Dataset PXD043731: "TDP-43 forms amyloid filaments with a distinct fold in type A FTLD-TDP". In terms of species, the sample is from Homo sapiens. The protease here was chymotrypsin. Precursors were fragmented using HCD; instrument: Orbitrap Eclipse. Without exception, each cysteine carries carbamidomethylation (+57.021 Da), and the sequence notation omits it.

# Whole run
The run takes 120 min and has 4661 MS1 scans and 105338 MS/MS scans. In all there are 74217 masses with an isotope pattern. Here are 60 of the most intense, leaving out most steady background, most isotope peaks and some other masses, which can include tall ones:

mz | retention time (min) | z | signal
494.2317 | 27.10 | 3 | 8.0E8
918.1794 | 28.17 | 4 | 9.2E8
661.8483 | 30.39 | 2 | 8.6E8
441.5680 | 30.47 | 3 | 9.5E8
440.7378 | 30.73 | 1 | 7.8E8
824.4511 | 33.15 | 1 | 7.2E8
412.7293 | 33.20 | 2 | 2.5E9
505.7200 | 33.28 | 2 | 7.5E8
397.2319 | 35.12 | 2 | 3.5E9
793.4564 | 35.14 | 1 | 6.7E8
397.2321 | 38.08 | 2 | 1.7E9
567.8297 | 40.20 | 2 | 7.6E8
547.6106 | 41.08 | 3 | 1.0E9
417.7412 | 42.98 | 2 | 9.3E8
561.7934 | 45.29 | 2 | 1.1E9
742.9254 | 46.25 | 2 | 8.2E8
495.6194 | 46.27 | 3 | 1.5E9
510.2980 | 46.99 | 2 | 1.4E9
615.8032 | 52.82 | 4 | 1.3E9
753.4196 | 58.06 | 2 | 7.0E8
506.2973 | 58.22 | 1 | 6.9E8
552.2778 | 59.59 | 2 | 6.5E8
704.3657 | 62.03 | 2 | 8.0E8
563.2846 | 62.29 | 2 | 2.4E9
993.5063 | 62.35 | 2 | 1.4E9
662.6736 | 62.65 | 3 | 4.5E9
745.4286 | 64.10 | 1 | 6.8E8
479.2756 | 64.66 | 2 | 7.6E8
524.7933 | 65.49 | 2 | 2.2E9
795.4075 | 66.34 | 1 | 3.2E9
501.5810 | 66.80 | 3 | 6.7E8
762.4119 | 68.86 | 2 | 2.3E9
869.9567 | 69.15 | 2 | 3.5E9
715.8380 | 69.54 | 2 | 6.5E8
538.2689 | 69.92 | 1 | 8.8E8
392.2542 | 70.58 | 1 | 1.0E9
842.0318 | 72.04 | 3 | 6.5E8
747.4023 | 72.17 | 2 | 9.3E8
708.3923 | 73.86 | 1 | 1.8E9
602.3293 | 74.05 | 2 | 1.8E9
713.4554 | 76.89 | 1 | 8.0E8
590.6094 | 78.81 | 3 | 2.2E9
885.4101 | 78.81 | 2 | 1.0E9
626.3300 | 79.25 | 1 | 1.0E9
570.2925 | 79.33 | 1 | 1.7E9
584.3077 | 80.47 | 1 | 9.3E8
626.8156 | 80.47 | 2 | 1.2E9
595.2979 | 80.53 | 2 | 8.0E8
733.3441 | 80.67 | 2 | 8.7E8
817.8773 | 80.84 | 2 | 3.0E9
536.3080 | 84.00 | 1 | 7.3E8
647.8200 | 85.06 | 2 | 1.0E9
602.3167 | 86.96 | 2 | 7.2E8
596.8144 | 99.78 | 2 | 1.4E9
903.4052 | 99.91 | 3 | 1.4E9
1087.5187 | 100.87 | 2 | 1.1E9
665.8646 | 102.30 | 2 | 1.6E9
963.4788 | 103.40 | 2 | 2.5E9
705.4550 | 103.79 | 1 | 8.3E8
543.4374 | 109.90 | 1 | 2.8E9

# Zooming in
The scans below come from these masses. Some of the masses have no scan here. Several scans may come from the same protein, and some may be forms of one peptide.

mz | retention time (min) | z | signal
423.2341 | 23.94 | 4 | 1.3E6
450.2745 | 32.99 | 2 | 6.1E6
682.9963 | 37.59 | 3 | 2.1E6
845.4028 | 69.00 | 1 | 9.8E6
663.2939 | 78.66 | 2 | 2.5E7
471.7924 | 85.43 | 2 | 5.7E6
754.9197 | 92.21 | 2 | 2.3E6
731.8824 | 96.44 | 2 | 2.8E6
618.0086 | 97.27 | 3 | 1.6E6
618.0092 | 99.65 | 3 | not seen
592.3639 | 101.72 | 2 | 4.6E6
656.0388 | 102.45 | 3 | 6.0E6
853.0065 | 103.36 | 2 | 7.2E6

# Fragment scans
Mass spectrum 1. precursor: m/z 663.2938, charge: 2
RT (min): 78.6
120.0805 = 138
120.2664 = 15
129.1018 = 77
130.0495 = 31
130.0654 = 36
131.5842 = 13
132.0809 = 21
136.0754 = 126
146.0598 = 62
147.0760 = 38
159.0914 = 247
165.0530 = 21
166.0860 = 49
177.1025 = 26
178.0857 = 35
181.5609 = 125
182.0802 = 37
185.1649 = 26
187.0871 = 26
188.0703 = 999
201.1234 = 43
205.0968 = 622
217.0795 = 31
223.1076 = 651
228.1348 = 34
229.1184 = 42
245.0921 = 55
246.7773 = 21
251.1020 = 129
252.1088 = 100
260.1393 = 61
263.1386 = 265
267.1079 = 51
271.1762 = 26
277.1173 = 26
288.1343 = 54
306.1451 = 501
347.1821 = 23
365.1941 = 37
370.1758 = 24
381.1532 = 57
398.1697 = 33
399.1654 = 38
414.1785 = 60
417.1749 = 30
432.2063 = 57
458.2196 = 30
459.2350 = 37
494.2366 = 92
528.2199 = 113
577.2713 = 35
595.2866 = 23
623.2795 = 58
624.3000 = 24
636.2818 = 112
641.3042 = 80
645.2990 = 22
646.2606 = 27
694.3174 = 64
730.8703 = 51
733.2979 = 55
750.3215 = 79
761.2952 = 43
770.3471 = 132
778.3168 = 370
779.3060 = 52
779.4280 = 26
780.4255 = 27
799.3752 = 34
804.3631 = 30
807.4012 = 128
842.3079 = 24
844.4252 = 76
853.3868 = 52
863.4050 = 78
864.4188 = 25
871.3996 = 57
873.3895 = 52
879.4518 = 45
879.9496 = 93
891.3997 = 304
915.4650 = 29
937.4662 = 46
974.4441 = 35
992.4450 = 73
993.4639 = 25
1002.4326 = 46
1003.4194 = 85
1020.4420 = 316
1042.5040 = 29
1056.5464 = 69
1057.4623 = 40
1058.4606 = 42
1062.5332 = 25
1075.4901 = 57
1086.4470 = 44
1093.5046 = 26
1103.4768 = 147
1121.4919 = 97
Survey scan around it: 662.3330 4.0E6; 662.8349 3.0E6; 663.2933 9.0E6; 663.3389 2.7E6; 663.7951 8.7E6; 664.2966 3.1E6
Marked peaks: 205.10 is y(1) +W, 306.15 is y(2) +T, 799.38 is y(6), 1075.49 is y(8) +FE, 251.10 is b(2) +SY, 398.17 is b(3) +F, 778.32 is b(6) +EHN, 891.40 is b(7) +L, 1020.44 is b(8) +E, 1121.49 is b(9) +T, 187.09 is y(1)-H2O, 288.13 is y(2)-H2O, 417.17 is y(3)-H2O, 1058.46 is y(8)-NH3, 646.26 is b(5)-H2O, 761.30 is b(6)-NH3, 381.15 is b(6)-NH3 2+, 873.39 is b(7)-H2O, 1002.43 is b(8)-H2O, 1003.42 is b(8)-NH3, 1103.48 is b(9)-H2O, 223.11 is a(2), 370.18 is a(3), 750.32 is a(6), 863.41 is a(7), 992.45 is a(8), 228.13 is NL internal, 252.11 is HN internal, 267.11 is EH internal, 277.12 is FE internal, 365.19 is HNL internal, 414.18 is FEH internal, 494.24 is EHNL internal, 528.22 is FEHN internal, 120.08 is F immonium, 136.08 is Y immonium, 159.09 is W immonium
Leading candidate: SYFEHNLETW
Conf.: 99%
Protein: Guanine nucleotide-binding protein-like 1 (GNL1, P36915)

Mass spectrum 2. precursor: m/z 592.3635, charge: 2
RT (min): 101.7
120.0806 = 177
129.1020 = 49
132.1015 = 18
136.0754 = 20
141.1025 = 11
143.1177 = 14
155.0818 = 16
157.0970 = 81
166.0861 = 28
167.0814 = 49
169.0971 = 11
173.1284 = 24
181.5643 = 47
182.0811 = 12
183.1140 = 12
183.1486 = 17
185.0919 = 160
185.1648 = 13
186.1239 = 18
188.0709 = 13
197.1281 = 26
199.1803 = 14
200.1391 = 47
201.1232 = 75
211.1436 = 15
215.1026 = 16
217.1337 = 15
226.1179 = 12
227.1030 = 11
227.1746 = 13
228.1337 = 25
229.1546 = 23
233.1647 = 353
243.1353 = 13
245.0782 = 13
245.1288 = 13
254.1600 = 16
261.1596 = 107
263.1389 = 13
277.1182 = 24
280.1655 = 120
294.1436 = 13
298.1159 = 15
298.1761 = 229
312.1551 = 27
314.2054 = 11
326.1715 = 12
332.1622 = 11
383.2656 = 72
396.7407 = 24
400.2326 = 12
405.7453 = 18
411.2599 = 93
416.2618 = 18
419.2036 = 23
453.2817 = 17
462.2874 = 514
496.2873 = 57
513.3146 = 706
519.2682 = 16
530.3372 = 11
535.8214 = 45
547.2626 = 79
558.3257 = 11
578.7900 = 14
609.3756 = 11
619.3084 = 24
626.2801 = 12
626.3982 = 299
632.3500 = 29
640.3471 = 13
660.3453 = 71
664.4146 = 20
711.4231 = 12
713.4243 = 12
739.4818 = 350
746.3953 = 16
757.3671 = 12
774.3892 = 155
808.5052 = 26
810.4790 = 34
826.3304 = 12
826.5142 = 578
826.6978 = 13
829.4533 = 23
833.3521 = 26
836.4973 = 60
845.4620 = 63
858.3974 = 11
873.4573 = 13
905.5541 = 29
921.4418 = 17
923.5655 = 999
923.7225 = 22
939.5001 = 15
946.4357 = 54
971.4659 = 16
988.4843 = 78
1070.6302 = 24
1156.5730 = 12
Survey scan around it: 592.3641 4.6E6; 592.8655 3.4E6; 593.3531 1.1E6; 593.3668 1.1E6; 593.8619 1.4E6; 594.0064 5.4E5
Marked peaks: 132.10 is y(1) +L, 416.26 is y(3) +RQ, 513.31 is y(4) +P, 626.40 is y(5) +L, 739.48 is y(6) +L, 826.51 is y(7) +S, 923.57 is y(8) +P, 462.29 is y(8) 2+, 1070.63 is y(9) +F, 535.82 is y(9) 2+, 261.16 is b(2) +IF, 558.33 is b(5) +PSL, 243.14 is y(2)-NH3, 496.29 is y(4)-NH3, 609.38 is y(5)-NH3, 808.51 is y(7)-H2O, 905.55 is y(8)-H2O, 453.28 is y(8)-H2O 2+, 233.16 is a(2), 530.34 is a(5), 157.10 is PS-CO internal, 167.08 is PS-H2O internal, 173.13 is SL-CO internal, 183.11 is SL-H2O internal, 183.15 is LP-CO internal, 185.09 is PS internal, 199.18 is LL-CO internal, 201.12 is SL internal, 211.14 is LP internal, 217.13 is FP-CO internal, 227.17 is LL internal, 245.13 is FP internal, 254.16 is PR internal, 280.17 is PSL-H2O internal, 298.18 is PSL internal, 314.21 is SLL internal, 332.16 is FPS internal, 411.26 is PSLL internal, 664.41 is PSLLPR internal, 120.08 is F immonium
Leading candidate: IFPSLLPRQL
Conf.: 99%
Protein: Guanine nucleotide-binding protein-like 1 (GNL1, P36915)

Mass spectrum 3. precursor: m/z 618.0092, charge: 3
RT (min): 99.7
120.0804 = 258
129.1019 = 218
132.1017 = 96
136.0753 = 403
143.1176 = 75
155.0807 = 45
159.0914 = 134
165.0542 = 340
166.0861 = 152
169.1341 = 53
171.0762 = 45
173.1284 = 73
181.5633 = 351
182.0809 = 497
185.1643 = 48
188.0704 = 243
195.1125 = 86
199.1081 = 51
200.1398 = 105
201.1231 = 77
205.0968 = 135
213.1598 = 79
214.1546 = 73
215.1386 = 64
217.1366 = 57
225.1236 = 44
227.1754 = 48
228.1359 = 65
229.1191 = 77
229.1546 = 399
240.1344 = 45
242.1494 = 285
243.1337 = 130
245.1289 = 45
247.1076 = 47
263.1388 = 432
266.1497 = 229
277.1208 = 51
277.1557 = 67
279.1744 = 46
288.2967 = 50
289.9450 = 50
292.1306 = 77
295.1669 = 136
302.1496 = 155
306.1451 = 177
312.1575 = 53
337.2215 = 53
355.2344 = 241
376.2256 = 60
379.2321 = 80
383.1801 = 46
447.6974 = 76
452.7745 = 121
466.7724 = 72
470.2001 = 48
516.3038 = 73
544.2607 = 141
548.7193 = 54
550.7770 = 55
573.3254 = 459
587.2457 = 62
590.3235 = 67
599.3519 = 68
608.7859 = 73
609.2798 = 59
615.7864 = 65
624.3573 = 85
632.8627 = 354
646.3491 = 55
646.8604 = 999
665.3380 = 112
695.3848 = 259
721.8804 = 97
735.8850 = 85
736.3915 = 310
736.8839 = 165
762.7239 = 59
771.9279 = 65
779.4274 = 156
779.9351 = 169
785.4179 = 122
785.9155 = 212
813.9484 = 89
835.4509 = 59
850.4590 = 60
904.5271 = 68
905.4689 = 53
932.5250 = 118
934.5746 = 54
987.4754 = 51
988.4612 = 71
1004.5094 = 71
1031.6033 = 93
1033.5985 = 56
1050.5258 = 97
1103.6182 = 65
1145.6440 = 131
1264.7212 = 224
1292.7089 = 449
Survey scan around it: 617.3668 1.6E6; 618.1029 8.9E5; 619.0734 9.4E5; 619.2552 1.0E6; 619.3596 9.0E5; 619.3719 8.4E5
Marked peaks: 182.08 is y(1) +Y, 295.17 is y(2) +L, 215.14 is b(2) +IT, 599.35 is b(5) +DIR, 932.53 is b(8) +HPV, 466.77 is b(8) 2+, 1031.60 is b(9) +V, 516.30 is b(9) 2+, 1145.64 is b(10) +N, 573.33 is b(10) 2+, 1292.71 is b(11) +F, 646.86 is b(11) 2+, 695.38 is b(12) 2+ +P, 779.43 is b(14) 2+ +PA, 277.16 is y(2)-H2O, 312.16 is b(3)-H2O, 1264.72 is a(11), 266.15 is PPA internal, 379.23 is PPAL internal, 120.08 is F immonium, 136.08 is Y immonium, 779.94 is b(14) 2+ isotope
Leading candidate: ITDIRHPVVNFPPALY
Conf.: 99%
Protein: Guanine nucleotide-binding protein-like 1 (GNL1, P36915)

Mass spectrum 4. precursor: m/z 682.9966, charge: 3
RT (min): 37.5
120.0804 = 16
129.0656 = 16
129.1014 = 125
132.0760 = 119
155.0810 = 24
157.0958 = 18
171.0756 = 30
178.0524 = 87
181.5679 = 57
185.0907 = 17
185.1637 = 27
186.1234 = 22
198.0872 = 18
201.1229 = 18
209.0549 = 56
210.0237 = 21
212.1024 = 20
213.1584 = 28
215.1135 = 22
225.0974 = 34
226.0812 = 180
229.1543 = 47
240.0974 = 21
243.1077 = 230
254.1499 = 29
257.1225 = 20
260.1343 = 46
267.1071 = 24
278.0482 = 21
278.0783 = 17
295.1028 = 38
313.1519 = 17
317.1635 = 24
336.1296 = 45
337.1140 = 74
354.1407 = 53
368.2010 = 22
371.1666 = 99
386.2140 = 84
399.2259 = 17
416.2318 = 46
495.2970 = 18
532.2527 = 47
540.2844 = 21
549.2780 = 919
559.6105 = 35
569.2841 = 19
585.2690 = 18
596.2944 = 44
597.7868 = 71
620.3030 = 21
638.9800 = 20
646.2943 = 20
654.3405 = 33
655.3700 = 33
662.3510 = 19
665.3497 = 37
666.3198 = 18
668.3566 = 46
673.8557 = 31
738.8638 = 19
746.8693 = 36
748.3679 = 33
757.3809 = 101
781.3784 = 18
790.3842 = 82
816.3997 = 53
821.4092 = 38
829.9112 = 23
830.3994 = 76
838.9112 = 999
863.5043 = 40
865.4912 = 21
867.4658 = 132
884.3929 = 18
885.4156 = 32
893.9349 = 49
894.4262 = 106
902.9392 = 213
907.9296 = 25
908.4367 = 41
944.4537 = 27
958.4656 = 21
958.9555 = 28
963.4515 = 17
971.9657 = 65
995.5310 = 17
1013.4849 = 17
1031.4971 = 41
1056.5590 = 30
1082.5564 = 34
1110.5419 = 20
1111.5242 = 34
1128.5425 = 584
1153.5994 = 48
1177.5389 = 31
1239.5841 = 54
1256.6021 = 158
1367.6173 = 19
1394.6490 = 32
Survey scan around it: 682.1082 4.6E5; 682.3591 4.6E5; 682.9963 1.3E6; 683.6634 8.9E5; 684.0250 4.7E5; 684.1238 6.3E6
Marked peaks: 549.28 is y(4), 884.39 is y(7) +GYD, 597.79 is y(10) 2+ +GPR, 746.87 is y(13) 2+ +QGL, 790.38 is y(14) 2+ +S, 838.91 is y(15) 2+ +P, 559.61 is y(15) 3+, 902.94 is y(16) 2+ +Q, 243.11 is b(2) +NQ, 371.17 is b(3) +Q, 532.25 is y(4)-NH3, 646.29 is y(5)-H2O, 1177.54 is y(10)-NH3, 781.38 is y(14)-H2O 2+, 829.91 is y(15)-H2O 2+, 830.40 is y(15)-NH3 2+, 893.93 is y(16)-H2O 2+, 894.43 is y(16)-NH3 2+, 958.47 is y(17)-NH3 2+, 225.10 is b(2)-H2O, 226.08 is b(2)-NH3, 354.14 is b(3)-NH3, 215.11 is a(2), 155.08 is GP internal, 157.10 is PS-CO internal, 185.09 is PS internal, 212.10 is PN internal, 257.12 is QQ internal, 313.15 is QPS internal
Leading candidate: NQQPSQGLGPRGYDPNRY
Conf.: 99%
Protein: Guanine nucleotide-binding protein-like 1 (GNL1, P36915)

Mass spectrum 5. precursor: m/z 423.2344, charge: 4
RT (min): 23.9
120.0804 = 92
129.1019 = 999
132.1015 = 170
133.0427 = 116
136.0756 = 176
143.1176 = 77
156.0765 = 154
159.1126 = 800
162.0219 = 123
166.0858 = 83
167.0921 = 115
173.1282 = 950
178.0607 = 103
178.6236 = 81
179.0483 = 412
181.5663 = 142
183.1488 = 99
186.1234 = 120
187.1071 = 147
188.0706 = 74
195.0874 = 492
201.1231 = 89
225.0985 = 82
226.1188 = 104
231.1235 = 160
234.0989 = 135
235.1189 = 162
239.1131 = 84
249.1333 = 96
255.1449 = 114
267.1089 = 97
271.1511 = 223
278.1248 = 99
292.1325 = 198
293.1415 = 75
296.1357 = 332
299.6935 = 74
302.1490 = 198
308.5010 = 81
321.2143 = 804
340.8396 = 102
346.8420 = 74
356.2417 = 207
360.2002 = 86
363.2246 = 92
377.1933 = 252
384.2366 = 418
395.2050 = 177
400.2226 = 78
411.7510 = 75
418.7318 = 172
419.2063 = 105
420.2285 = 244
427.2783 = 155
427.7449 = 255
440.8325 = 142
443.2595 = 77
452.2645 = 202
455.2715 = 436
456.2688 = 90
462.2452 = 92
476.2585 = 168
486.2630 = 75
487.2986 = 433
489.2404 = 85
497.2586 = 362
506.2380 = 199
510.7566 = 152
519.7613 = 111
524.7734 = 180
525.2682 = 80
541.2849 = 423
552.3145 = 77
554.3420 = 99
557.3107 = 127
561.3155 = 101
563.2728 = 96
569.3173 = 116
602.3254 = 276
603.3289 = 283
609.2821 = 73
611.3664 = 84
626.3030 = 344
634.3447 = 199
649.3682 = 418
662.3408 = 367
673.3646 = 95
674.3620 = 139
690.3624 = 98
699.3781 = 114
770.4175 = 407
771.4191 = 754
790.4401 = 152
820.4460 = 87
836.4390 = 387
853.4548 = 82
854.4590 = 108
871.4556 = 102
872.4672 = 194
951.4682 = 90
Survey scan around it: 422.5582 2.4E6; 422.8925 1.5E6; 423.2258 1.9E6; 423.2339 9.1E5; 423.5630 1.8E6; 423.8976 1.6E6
Marked peaks: 156.08 is y(1) +H, 497.26 is y(4) +GQR, 249.13 is y(4) 2+, 626.30 is y(5) +E, 836.44 is y(7) +PL, 951.47 is y(8) +D, 271.15 is b(2) +RN, 384.24 is b(3) +I, 455.27 is b(4) +A, 554.34 is b(5) +V, 611.37 is b(6) +G, 427.74 is b(8) 2+ +KD, 609.28 is y(5)-NH3, 356.24 is a(3), 427.28 is a(4), 418.73 is parent-H2O 4+
Leading candidate: RNIAVGKDPLEGQRH
Conf.: 99%
Protein: AH receptor-interacting protein (AIP, O00170)

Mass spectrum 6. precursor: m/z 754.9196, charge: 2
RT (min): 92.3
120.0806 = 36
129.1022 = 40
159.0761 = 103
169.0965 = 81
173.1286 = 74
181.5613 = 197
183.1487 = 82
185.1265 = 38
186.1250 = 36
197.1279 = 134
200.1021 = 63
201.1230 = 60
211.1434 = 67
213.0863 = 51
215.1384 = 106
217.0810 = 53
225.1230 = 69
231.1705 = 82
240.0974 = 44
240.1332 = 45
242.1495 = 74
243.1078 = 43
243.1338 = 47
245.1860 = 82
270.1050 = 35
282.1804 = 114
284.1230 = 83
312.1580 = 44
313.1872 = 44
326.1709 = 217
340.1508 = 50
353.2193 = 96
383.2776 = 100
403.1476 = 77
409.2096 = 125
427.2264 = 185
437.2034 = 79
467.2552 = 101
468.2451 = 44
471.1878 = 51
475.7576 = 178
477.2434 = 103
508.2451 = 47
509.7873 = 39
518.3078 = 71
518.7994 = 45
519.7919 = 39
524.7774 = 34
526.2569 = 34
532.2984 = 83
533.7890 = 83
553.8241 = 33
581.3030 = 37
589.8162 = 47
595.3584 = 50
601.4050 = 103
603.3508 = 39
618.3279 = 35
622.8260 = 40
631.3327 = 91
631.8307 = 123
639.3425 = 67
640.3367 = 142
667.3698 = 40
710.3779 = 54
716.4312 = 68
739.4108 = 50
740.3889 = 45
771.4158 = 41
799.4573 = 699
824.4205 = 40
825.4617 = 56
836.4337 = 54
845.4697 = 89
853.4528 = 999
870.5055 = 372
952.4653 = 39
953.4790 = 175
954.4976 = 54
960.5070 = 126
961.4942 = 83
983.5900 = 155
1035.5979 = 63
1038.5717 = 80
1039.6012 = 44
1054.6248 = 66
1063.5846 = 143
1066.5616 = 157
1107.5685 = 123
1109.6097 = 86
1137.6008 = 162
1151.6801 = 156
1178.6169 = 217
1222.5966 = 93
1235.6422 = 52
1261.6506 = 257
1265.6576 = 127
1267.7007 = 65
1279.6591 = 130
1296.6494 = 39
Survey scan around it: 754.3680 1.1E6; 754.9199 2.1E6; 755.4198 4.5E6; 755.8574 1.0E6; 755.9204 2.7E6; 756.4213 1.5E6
Marked peaks: 603.35 is y(5), 799.46 is y(7) +PV, 870.51 is y(8) +A, 983.59 is y(9) +L, 1054.62 is y(10) +A, 1151.68 is y(11) +P, 243.13 is b(2) +EL, 526.26 is b(5) +DPA, 639.34 is b(6) +L, 710.38 is b(7) +A, 225.12 is b(2)-H2O, 340.15 is b(3)-H2O, 437.20 is b(4)-H2O, 508.25 is b(5)-H2O, 215.14 is a(2), 282.18 is PAL internal, 284.12 is DPA internal, 326.17 is LDP internal, 353.22 is PALA internal
Leading candidate: ELDPALAPVVSREL
Conf.: 99%
Protein: AH receptor-interacting protein (AIP, O00170)
Probable second peptide in the scan: TGEDFDEDLRTVL, charge 2, m/z 755.36; its peaks: 159.08 is b(2), 231.17 is y(2), 403.15 is b(4), 601.41 is y(5), 716.43 is y(6), 845.47 is y(7), 960.51 is y(8), 1107.57 is y(9), 1222.60 is y(10)

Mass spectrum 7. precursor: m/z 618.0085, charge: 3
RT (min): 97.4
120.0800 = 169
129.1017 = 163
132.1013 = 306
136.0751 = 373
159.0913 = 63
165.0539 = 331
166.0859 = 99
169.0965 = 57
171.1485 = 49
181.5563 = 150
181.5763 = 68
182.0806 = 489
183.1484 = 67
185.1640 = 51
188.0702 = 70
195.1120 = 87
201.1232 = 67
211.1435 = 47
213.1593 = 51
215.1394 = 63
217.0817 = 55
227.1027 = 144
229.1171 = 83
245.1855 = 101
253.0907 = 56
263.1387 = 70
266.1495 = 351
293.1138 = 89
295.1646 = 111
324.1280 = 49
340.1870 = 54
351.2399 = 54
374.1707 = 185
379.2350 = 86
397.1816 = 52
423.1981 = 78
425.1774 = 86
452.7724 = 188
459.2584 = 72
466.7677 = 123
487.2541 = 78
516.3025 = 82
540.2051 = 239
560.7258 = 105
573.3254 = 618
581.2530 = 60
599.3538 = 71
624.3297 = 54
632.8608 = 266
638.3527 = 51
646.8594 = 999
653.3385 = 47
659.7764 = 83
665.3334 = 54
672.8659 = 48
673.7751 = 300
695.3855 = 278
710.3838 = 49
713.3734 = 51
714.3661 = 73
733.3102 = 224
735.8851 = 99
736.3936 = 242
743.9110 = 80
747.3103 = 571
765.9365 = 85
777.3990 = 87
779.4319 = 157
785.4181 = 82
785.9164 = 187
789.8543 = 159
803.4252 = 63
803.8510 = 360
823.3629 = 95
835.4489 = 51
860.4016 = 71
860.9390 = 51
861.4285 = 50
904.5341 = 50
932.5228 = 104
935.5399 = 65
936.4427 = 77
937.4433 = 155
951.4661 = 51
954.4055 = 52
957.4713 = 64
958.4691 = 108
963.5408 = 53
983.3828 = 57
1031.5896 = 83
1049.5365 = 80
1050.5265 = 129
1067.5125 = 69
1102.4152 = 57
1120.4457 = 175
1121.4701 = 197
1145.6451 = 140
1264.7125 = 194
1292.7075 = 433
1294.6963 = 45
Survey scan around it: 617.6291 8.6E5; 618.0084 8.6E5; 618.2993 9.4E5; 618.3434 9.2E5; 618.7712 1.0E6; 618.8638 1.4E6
Same precursor as scan 3, but 2 min earlier. The peaks in common include that scan's b(10), b(10) 2+, b(11), b(11) 2+, b(12) 2+, b(14) 2+, y(1) and y(2).
Marked peaks: 182.08 is y(1) +Y, 295.16 is y(2) +L, 215.14 is b(2) +IT, 599.35 is b(5) +DIR, 932.52 is b(8) +HPV, 466.77 is b(8) 2+, 1031.59 is b(9) +V, 516.30 is b(9) 2+, 1145.65 is b(10) +N, 573.33 is b(10) 2+, 1292.71 is b(11) +F, 646.86 is b(11) 2+, 695.39 is b(12) 2+ +P, 743.91 is b(13) 2+ +P, 779.43 is b(14) 2+ +A, 638.35 is b(11)-NH3 2+, 904.53 is a(8), 1264.71 is a(11), 266.15 is PPA internal, 379.24 is PPAL internal, 120.08 is F immonium, 136.08 is Y immonium
Leading candidate: ITDIRHPVVNFPPALY
Conf.: 99%
Protein: Guanine nucleotide-binding protein-like 1 (GNL1, P36915)

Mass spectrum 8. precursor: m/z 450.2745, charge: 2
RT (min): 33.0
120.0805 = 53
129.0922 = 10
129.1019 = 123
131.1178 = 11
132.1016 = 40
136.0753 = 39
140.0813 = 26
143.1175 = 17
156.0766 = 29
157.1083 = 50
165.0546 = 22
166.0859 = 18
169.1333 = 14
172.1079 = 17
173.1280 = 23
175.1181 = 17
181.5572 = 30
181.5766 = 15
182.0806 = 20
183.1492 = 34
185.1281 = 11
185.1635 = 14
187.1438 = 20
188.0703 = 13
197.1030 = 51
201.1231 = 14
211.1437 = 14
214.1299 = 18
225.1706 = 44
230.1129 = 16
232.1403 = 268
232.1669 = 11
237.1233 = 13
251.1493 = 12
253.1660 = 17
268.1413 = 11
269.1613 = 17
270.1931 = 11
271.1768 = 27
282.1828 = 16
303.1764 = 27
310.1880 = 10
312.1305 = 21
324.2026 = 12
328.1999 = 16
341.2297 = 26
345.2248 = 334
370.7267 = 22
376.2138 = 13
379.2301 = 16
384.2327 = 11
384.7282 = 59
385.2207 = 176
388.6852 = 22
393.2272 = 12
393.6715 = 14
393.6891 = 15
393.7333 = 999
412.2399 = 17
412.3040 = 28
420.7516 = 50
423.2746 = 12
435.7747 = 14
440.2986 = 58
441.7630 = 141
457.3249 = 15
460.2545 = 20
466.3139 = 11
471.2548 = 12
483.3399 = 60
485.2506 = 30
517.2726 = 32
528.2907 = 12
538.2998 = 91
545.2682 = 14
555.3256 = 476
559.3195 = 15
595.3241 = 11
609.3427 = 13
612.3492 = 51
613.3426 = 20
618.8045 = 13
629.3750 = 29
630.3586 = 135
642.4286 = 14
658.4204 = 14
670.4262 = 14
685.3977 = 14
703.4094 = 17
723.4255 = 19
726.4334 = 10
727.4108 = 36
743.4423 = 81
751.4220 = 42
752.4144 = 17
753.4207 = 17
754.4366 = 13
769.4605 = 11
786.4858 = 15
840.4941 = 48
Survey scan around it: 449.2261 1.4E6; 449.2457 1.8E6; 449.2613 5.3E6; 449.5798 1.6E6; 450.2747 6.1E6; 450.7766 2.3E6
Marked peaks: 132.10 is y(1) +L, 345.22 is y(3) +GR, 460.25 is y(4) +D, 559.32 is y(5) +V, 630.36 is y(6) +A, 743.44 is y(7) +L, 270.19 is b(2) +RL, 341.23 is b(3) +A, 440.30 is b(4) +V, 555.33 is b(5) +D, 612.35 is b(6) +G, 384.73 is b(7) 2+ +R, 271.18 is y(2)-NH3, 328.20 is y(3)-NH3, 253.17 is b(2)-NH3, 324.20 is b(3)-NH3, 423.27 is b(4)-NH3, 538.30 is b(5)-NH3, 269.16 is b(5)-H2O 2+, 595.32 is b(6)-NH3, 751.42 is b(7)-NH3, 376.21 is b(7)-NH3 2+, 412.30 is a(4), 441.76 is parent-NH3 2+
Leading candidate: RLAVDGRL
Conf.: 99%
Protein: Guanine nucleotide-binding protein-like 1 (GNL1, P36915)

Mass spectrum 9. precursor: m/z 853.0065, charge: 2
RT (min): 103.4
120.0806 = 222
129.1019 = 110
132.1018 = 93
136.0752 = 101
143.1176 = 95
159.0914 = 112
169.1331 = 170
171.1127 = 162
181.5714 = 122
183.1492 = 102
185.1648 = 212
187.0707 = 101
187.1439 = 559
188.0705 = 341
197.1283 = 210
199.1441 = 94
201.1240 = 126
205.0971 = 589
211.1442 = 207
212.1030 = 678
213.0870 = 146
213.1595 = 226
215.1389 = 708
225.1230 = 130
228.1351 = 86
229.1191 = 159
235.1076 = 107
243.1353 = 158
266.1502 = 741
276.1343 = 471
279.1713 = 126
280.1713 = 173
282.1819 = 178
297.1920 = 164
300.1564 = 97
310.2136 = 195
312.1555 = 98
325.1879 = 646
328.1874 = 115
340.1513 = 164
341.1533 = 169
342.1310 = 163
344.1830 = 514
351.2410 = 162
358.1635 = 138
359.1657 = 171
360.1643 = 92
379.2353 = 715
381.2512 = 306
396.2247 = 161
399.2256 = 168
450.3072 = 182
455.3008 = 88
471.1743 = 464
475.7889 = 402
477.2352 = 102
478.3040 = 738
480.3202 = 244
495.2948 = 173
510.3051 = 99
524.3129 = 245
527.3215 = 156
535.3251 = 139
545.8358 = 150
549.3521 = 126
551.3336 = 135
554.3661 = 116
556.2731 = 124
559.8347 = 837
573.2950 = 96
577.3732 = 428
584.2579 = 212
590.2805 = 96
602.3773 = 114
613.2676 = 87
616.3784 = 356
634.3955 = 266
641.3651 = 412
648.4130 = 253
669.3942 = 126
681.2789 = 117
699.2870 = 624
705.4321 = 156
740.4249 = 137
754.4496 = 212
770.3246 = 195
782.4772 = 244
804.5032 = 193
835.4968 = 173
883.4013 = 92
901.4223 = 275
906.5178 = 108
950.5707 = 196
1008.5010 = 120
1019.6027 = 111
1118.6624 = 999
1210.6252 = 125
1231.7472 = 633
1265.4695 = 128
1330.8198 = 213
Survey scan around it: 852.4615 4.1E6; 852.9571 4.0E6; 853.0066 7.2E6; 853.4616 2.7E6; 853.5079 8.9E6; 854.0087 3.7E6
Marked peaks: 205.10 is y(1) +W, 276.13 is y(2) +A, 213.16 is b(2) +VL, 455.30 is b(4) +NK, 554.37 is b(5) +V, 669.39 is b(6) +D, 782.48 is b(7) +L, 950.57 is b(9) +AP, 475.79 is b(9) 2+, 524.31 is b(10) 2+ +P, 1118.66 is b(11) +A, 559.83 is b(11) 2+, 1231.75 is b(12) +L, 616.38 is b(12) 2+, 1330.82 is b(13) +V, 835.50 is b(8)-H2O, 185.16 is a(2), 266.15 is APP internal, 282.18 is LAP internal, 300.16 is DLA internal, 328.19 is VDL internal, 379.24 is LAPP internal, 381.25 is PALV internal, 399.23 is VDLA internal, 478.30 is PPALV internal, 480.32 is PALVV internal, 577.37 is PPALVV internal, 159.09 is W immonium
Leading candidate: VLNKVDLAPPALVVAW
Conf.: 99%
Protein: Guanine nucleotide-binding protein-like 1 (GNL1, P36915)

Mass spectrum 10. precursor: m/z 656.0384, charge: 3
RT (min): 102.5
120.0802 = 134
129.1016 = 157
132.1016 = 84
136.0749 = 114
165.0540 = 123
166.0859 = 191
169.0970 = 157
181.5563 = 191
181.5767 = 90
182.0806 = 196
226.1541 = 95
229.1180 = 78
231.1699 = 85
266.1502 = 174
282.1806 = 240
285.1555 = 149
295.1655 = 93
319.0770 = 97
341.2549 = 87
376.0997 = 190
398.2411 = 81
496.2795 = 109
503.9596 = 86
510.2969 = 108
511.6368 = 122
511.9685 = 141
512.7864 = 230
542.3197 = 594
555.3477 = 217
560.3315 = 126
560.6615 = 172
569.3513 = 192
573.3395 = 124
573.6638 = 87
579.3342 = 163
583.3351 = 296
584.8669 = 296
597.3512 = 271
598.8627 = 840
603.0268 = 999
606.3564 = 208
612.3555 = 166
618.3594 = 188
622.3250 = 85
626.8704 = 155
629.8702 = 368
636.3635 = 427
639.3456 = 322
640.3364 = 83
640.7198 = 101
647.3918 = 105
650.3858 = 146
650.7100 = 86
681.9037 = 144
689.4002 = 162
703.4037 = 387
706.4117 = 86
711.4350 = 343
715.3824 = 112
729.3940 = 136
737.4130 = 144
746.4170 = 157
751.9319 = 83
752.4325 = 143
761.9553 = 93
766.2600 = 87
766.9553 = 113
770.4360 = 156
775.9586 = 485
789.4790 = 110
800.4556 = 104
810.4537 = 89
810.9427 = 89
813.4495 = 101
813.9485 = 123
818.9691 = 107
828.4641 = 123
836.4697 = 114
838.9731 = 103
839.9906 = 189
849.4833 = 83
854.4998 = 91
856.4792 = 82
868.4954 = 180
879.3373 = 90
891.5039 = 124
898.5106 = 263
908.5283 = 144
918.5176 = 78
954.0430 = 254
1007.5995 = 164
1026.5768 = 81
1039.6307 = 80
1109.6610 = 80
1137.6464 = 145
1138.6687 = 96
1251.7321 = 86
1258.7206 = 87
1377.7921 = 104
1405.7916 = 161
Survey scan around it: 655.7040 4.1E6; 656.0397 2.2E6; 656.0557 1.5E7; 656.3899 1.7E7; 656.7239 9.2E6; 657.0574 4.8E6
Marked peaks: 182.08 is y(1) +Y, 295.17 is y(2) +L, 849.48 is b(7), 1258.72 is b(11), 629.87 is b(11) 2+, 1405.79 is b(12) +F, 703.40 is b(12) 2+, 751.93 is b(13) 2+ +P, 800.46 is b(14) 2+ +P, 810.45 is y(14)-H2O 2+, 810.94 is y(14)-NH3 2+, 120.08 is F immonium, 136.07 is Y immonium, 752.43 is b(13) 2+ isotope
Leading candidate: LITDIRHPVVNFPPALY selected as M+1
Conf.: 90%
Protein: Guanine nucleotide-binding protein-like 1 (GNL1, P36915)

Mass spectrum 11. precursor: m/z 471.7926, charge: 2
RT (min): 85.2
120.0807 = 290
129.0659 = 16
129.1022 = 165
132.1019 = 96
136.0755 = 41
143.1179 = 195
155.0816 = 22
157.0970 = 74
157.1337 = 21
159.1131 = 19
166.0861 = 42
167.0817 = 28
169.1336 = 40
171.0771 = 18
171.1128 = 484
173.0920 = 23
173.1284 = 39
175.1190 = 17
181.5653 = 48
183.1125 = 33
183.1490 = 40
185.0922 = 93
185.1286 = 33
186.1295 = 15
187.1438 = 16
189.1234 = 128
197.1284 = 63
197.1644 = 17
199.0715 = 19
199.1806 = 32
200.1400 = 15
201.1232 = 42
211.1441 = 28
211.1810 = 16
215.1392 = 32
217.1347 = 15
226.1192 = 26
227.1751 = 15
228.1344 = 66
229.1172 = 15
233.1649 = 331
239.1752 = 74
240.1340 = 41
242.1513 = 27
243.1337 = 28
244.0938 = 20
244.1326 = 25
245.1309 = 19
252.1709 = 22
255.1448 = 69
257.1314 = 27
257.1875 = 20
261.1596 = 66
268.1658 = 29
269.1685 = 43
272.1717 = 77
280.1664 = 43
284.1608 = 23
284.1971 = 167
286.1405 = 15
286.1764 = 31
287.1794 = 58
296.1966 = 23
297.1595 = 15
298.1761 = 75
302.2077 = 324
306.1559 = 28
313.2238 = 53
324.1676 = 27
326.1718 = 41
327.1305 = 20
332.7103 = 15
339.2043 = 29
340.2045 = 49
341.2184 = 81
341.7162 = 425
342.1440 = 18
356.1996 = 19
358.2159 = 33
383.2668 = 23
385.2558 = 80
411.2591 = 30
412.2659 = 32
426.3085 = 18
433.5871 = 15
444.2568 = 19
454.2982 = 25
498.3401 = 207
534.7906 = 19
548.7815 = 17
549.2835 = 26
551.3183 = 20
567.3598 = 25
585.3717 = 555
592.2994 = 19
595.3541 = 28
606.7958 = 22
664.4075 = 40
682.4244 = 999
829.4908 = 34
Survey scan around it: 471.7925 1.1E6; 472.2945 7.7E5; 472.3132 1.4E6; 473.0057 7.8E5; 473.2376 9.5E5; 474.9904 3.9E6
Compared with scan 2, this peptide measures about 241.14 Da lighter. Shared peaks include that scan's b(2). Shifted by that mass: that scan's y(3) to 175.12 (y(1) here), y(4) to 272.17 (y(2) here), y(5) to 385.26 (y(3) here), y(6) to 498.34 (y(4) here), y(7) to 585.37 (y(5) here).
Marked peaks: 175.12 is y(1) +R, 272.17 is y(2) +P, 385.26 is y(3) +L, 498.34 is y(4) +L, 585.37 is y(5) +S, 682.42 is y(6) +P, 341.72 is y(6) 2+, 829.49 is y(7) +F, 261.16 is b(2) +IF, 358.22 is b(3) +P, 255.14 is y(2)-NH3, 567.36 is y(5)-H2O, 664.41 is y(6)-H2O, 332.71 is y(6)-H2O 2+, 340.20 is b(3)-H2O, 233.16 is a(2), 157.10 is PS-CO internal, 167.08 is PS-H2O internal, 173.13 is SL-CO internal, 183.11 is SL-H2O internal, 183.15 is LP-CO internal, 185.09 is PS internal, 199.18 is LL-CO internal, 201.12 is SL internal, 211.14 is LP internal, 217.13 is FP-CO internal, 227.18 is LL internal, 245.13 is FP internal, 280.17 is PSL-H2O internal, 298.18 is PSL internal, 411.26 is PSLL internal, 120.08 is F immonium
Leading candidate: IFPSLLPR
Conf.: 99%
Protein: Guanine nucleotide-binding protein-like 1 (GNL1, P36915)

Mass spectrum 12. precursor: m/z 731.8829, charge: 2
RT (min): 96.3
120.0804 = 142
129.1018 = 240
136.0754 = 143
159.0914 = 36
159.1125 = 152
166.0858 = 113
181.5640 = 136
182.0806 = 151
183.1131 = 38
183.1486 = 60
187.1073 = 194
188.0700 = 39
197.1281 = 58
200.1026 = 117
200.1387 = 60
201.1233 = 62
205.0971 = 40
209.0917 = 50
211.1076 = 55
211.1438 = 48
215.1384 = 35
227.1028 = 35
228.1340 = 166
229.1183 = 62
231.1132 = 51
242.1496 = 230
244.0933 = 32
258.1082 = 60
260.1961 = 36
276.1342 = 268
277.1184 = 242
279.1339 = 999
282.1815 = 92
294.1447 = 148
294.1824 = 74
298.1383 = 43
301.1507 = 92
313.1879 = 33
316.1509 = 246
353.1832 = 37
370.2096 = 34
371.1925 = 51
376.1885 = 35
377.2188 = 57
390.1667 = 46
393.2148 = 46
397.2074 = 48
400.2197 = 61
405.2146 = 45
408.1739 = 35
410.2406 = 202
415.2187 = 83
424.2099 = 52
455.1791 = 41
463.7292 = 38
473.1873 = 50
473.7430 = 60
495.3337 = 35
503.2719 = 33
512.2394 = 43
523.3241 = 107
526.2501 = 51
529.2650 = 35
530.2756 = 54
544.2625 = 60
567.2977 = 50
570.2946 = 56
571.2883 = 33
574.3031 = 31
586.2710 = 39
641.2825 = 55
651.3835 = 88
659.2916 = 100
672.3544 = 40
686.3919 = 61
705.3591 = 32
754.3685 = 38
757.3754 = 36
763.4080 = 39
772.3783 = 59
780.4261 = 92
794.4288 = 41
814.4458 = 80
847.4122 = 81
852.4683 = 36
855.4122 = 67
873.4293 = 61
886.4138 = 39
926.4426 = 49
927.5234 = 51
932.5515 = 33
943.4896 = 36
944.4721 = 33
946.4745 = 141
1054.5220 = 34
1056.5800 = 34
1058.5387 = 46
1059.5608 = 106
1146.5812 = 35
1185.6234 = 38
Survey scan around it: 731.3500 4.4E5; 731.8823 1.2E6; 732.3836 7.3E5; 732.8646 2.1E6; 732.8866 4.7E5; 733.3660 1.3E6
Marked peaks: 182.08 is y(1) +Y, 279.13 is y(2) +P, 408.17 is y(3) +E, 1058.54 is y(9), 242.15 is b(3) +AGI, 405.21 is b(4) +Y, 686.39 is b(7) +PIA, 814.45 is b(8) +Q, 927.52 is b(9) +I, 390.17 is y(3)-H2O, 943.49 is y(8)-H2O, 944.47 is y(8)-NH3, 377.22 is a(4), 282.18 is PIA internal, 313.19 is IAQ internal, 353.18 is IQE-H2O internal, 370.21 is QIQ internal, 371.19 is IQE internal, 410.24 is PIAQ internal, 523.32 is PIAQI internal, 651.38 is PIAQIQ internal, 136.08 is Y immonium
Leading candidate: AGIYPIAQIQEPY
Conf.: 99%
Protein: Guanine nucleotide-binding protein-like 1 (GNL1, P36915)

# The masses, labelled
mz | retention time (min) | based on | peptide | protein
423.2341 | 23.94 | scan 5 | RNIAVGKDPLEGQRH | AIP
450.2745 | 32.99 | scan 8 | RLAVDGRL | GNL1
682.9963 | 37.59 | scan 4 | NQQPSQGLGPRGYDPNRY | GNL1
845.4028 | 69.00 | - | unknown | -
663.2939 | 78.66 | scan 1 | SYFEHNLETW | GNL1
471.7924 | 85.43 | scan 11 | IFPSLLPR | GNL1
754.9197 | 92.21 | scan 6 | ELDPALAPVVSREL | AIP
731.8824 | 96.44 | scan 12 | AGIYPIAQIQEPY | GNL1
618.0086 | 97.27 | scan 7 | ITDIRHPVVNFPPALY | GNL1
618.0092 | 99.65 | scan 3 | ITDIRHPVVNFPPALY | GNL1
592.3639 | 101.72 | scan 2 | IFPSLLPRQL | GNL1
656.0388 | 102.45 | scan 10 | LITDIRHPVVNFPPALY selected as M+1 | GNL1
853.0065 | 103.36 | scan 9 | VLNKVDLAPPALVVAW | GNL1

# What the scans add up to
- Scans 1, 2, 3, 4, 7, 8, 9, 10, 11 and 12: 9 peptides of Guanine nucleotide-binding protein-like 1 (GNL1, P36915). These scans cover residues 64-81, 169-178, 193-209, 223-238, 416-425, 429-441 and 507-514 of its 607 residues.
- Scans 5 and 6: 2 peptides of AH receptor-interacting protein (AIP, O00170). These scans cover residues 106-120 and 293-306 of its 330 residues.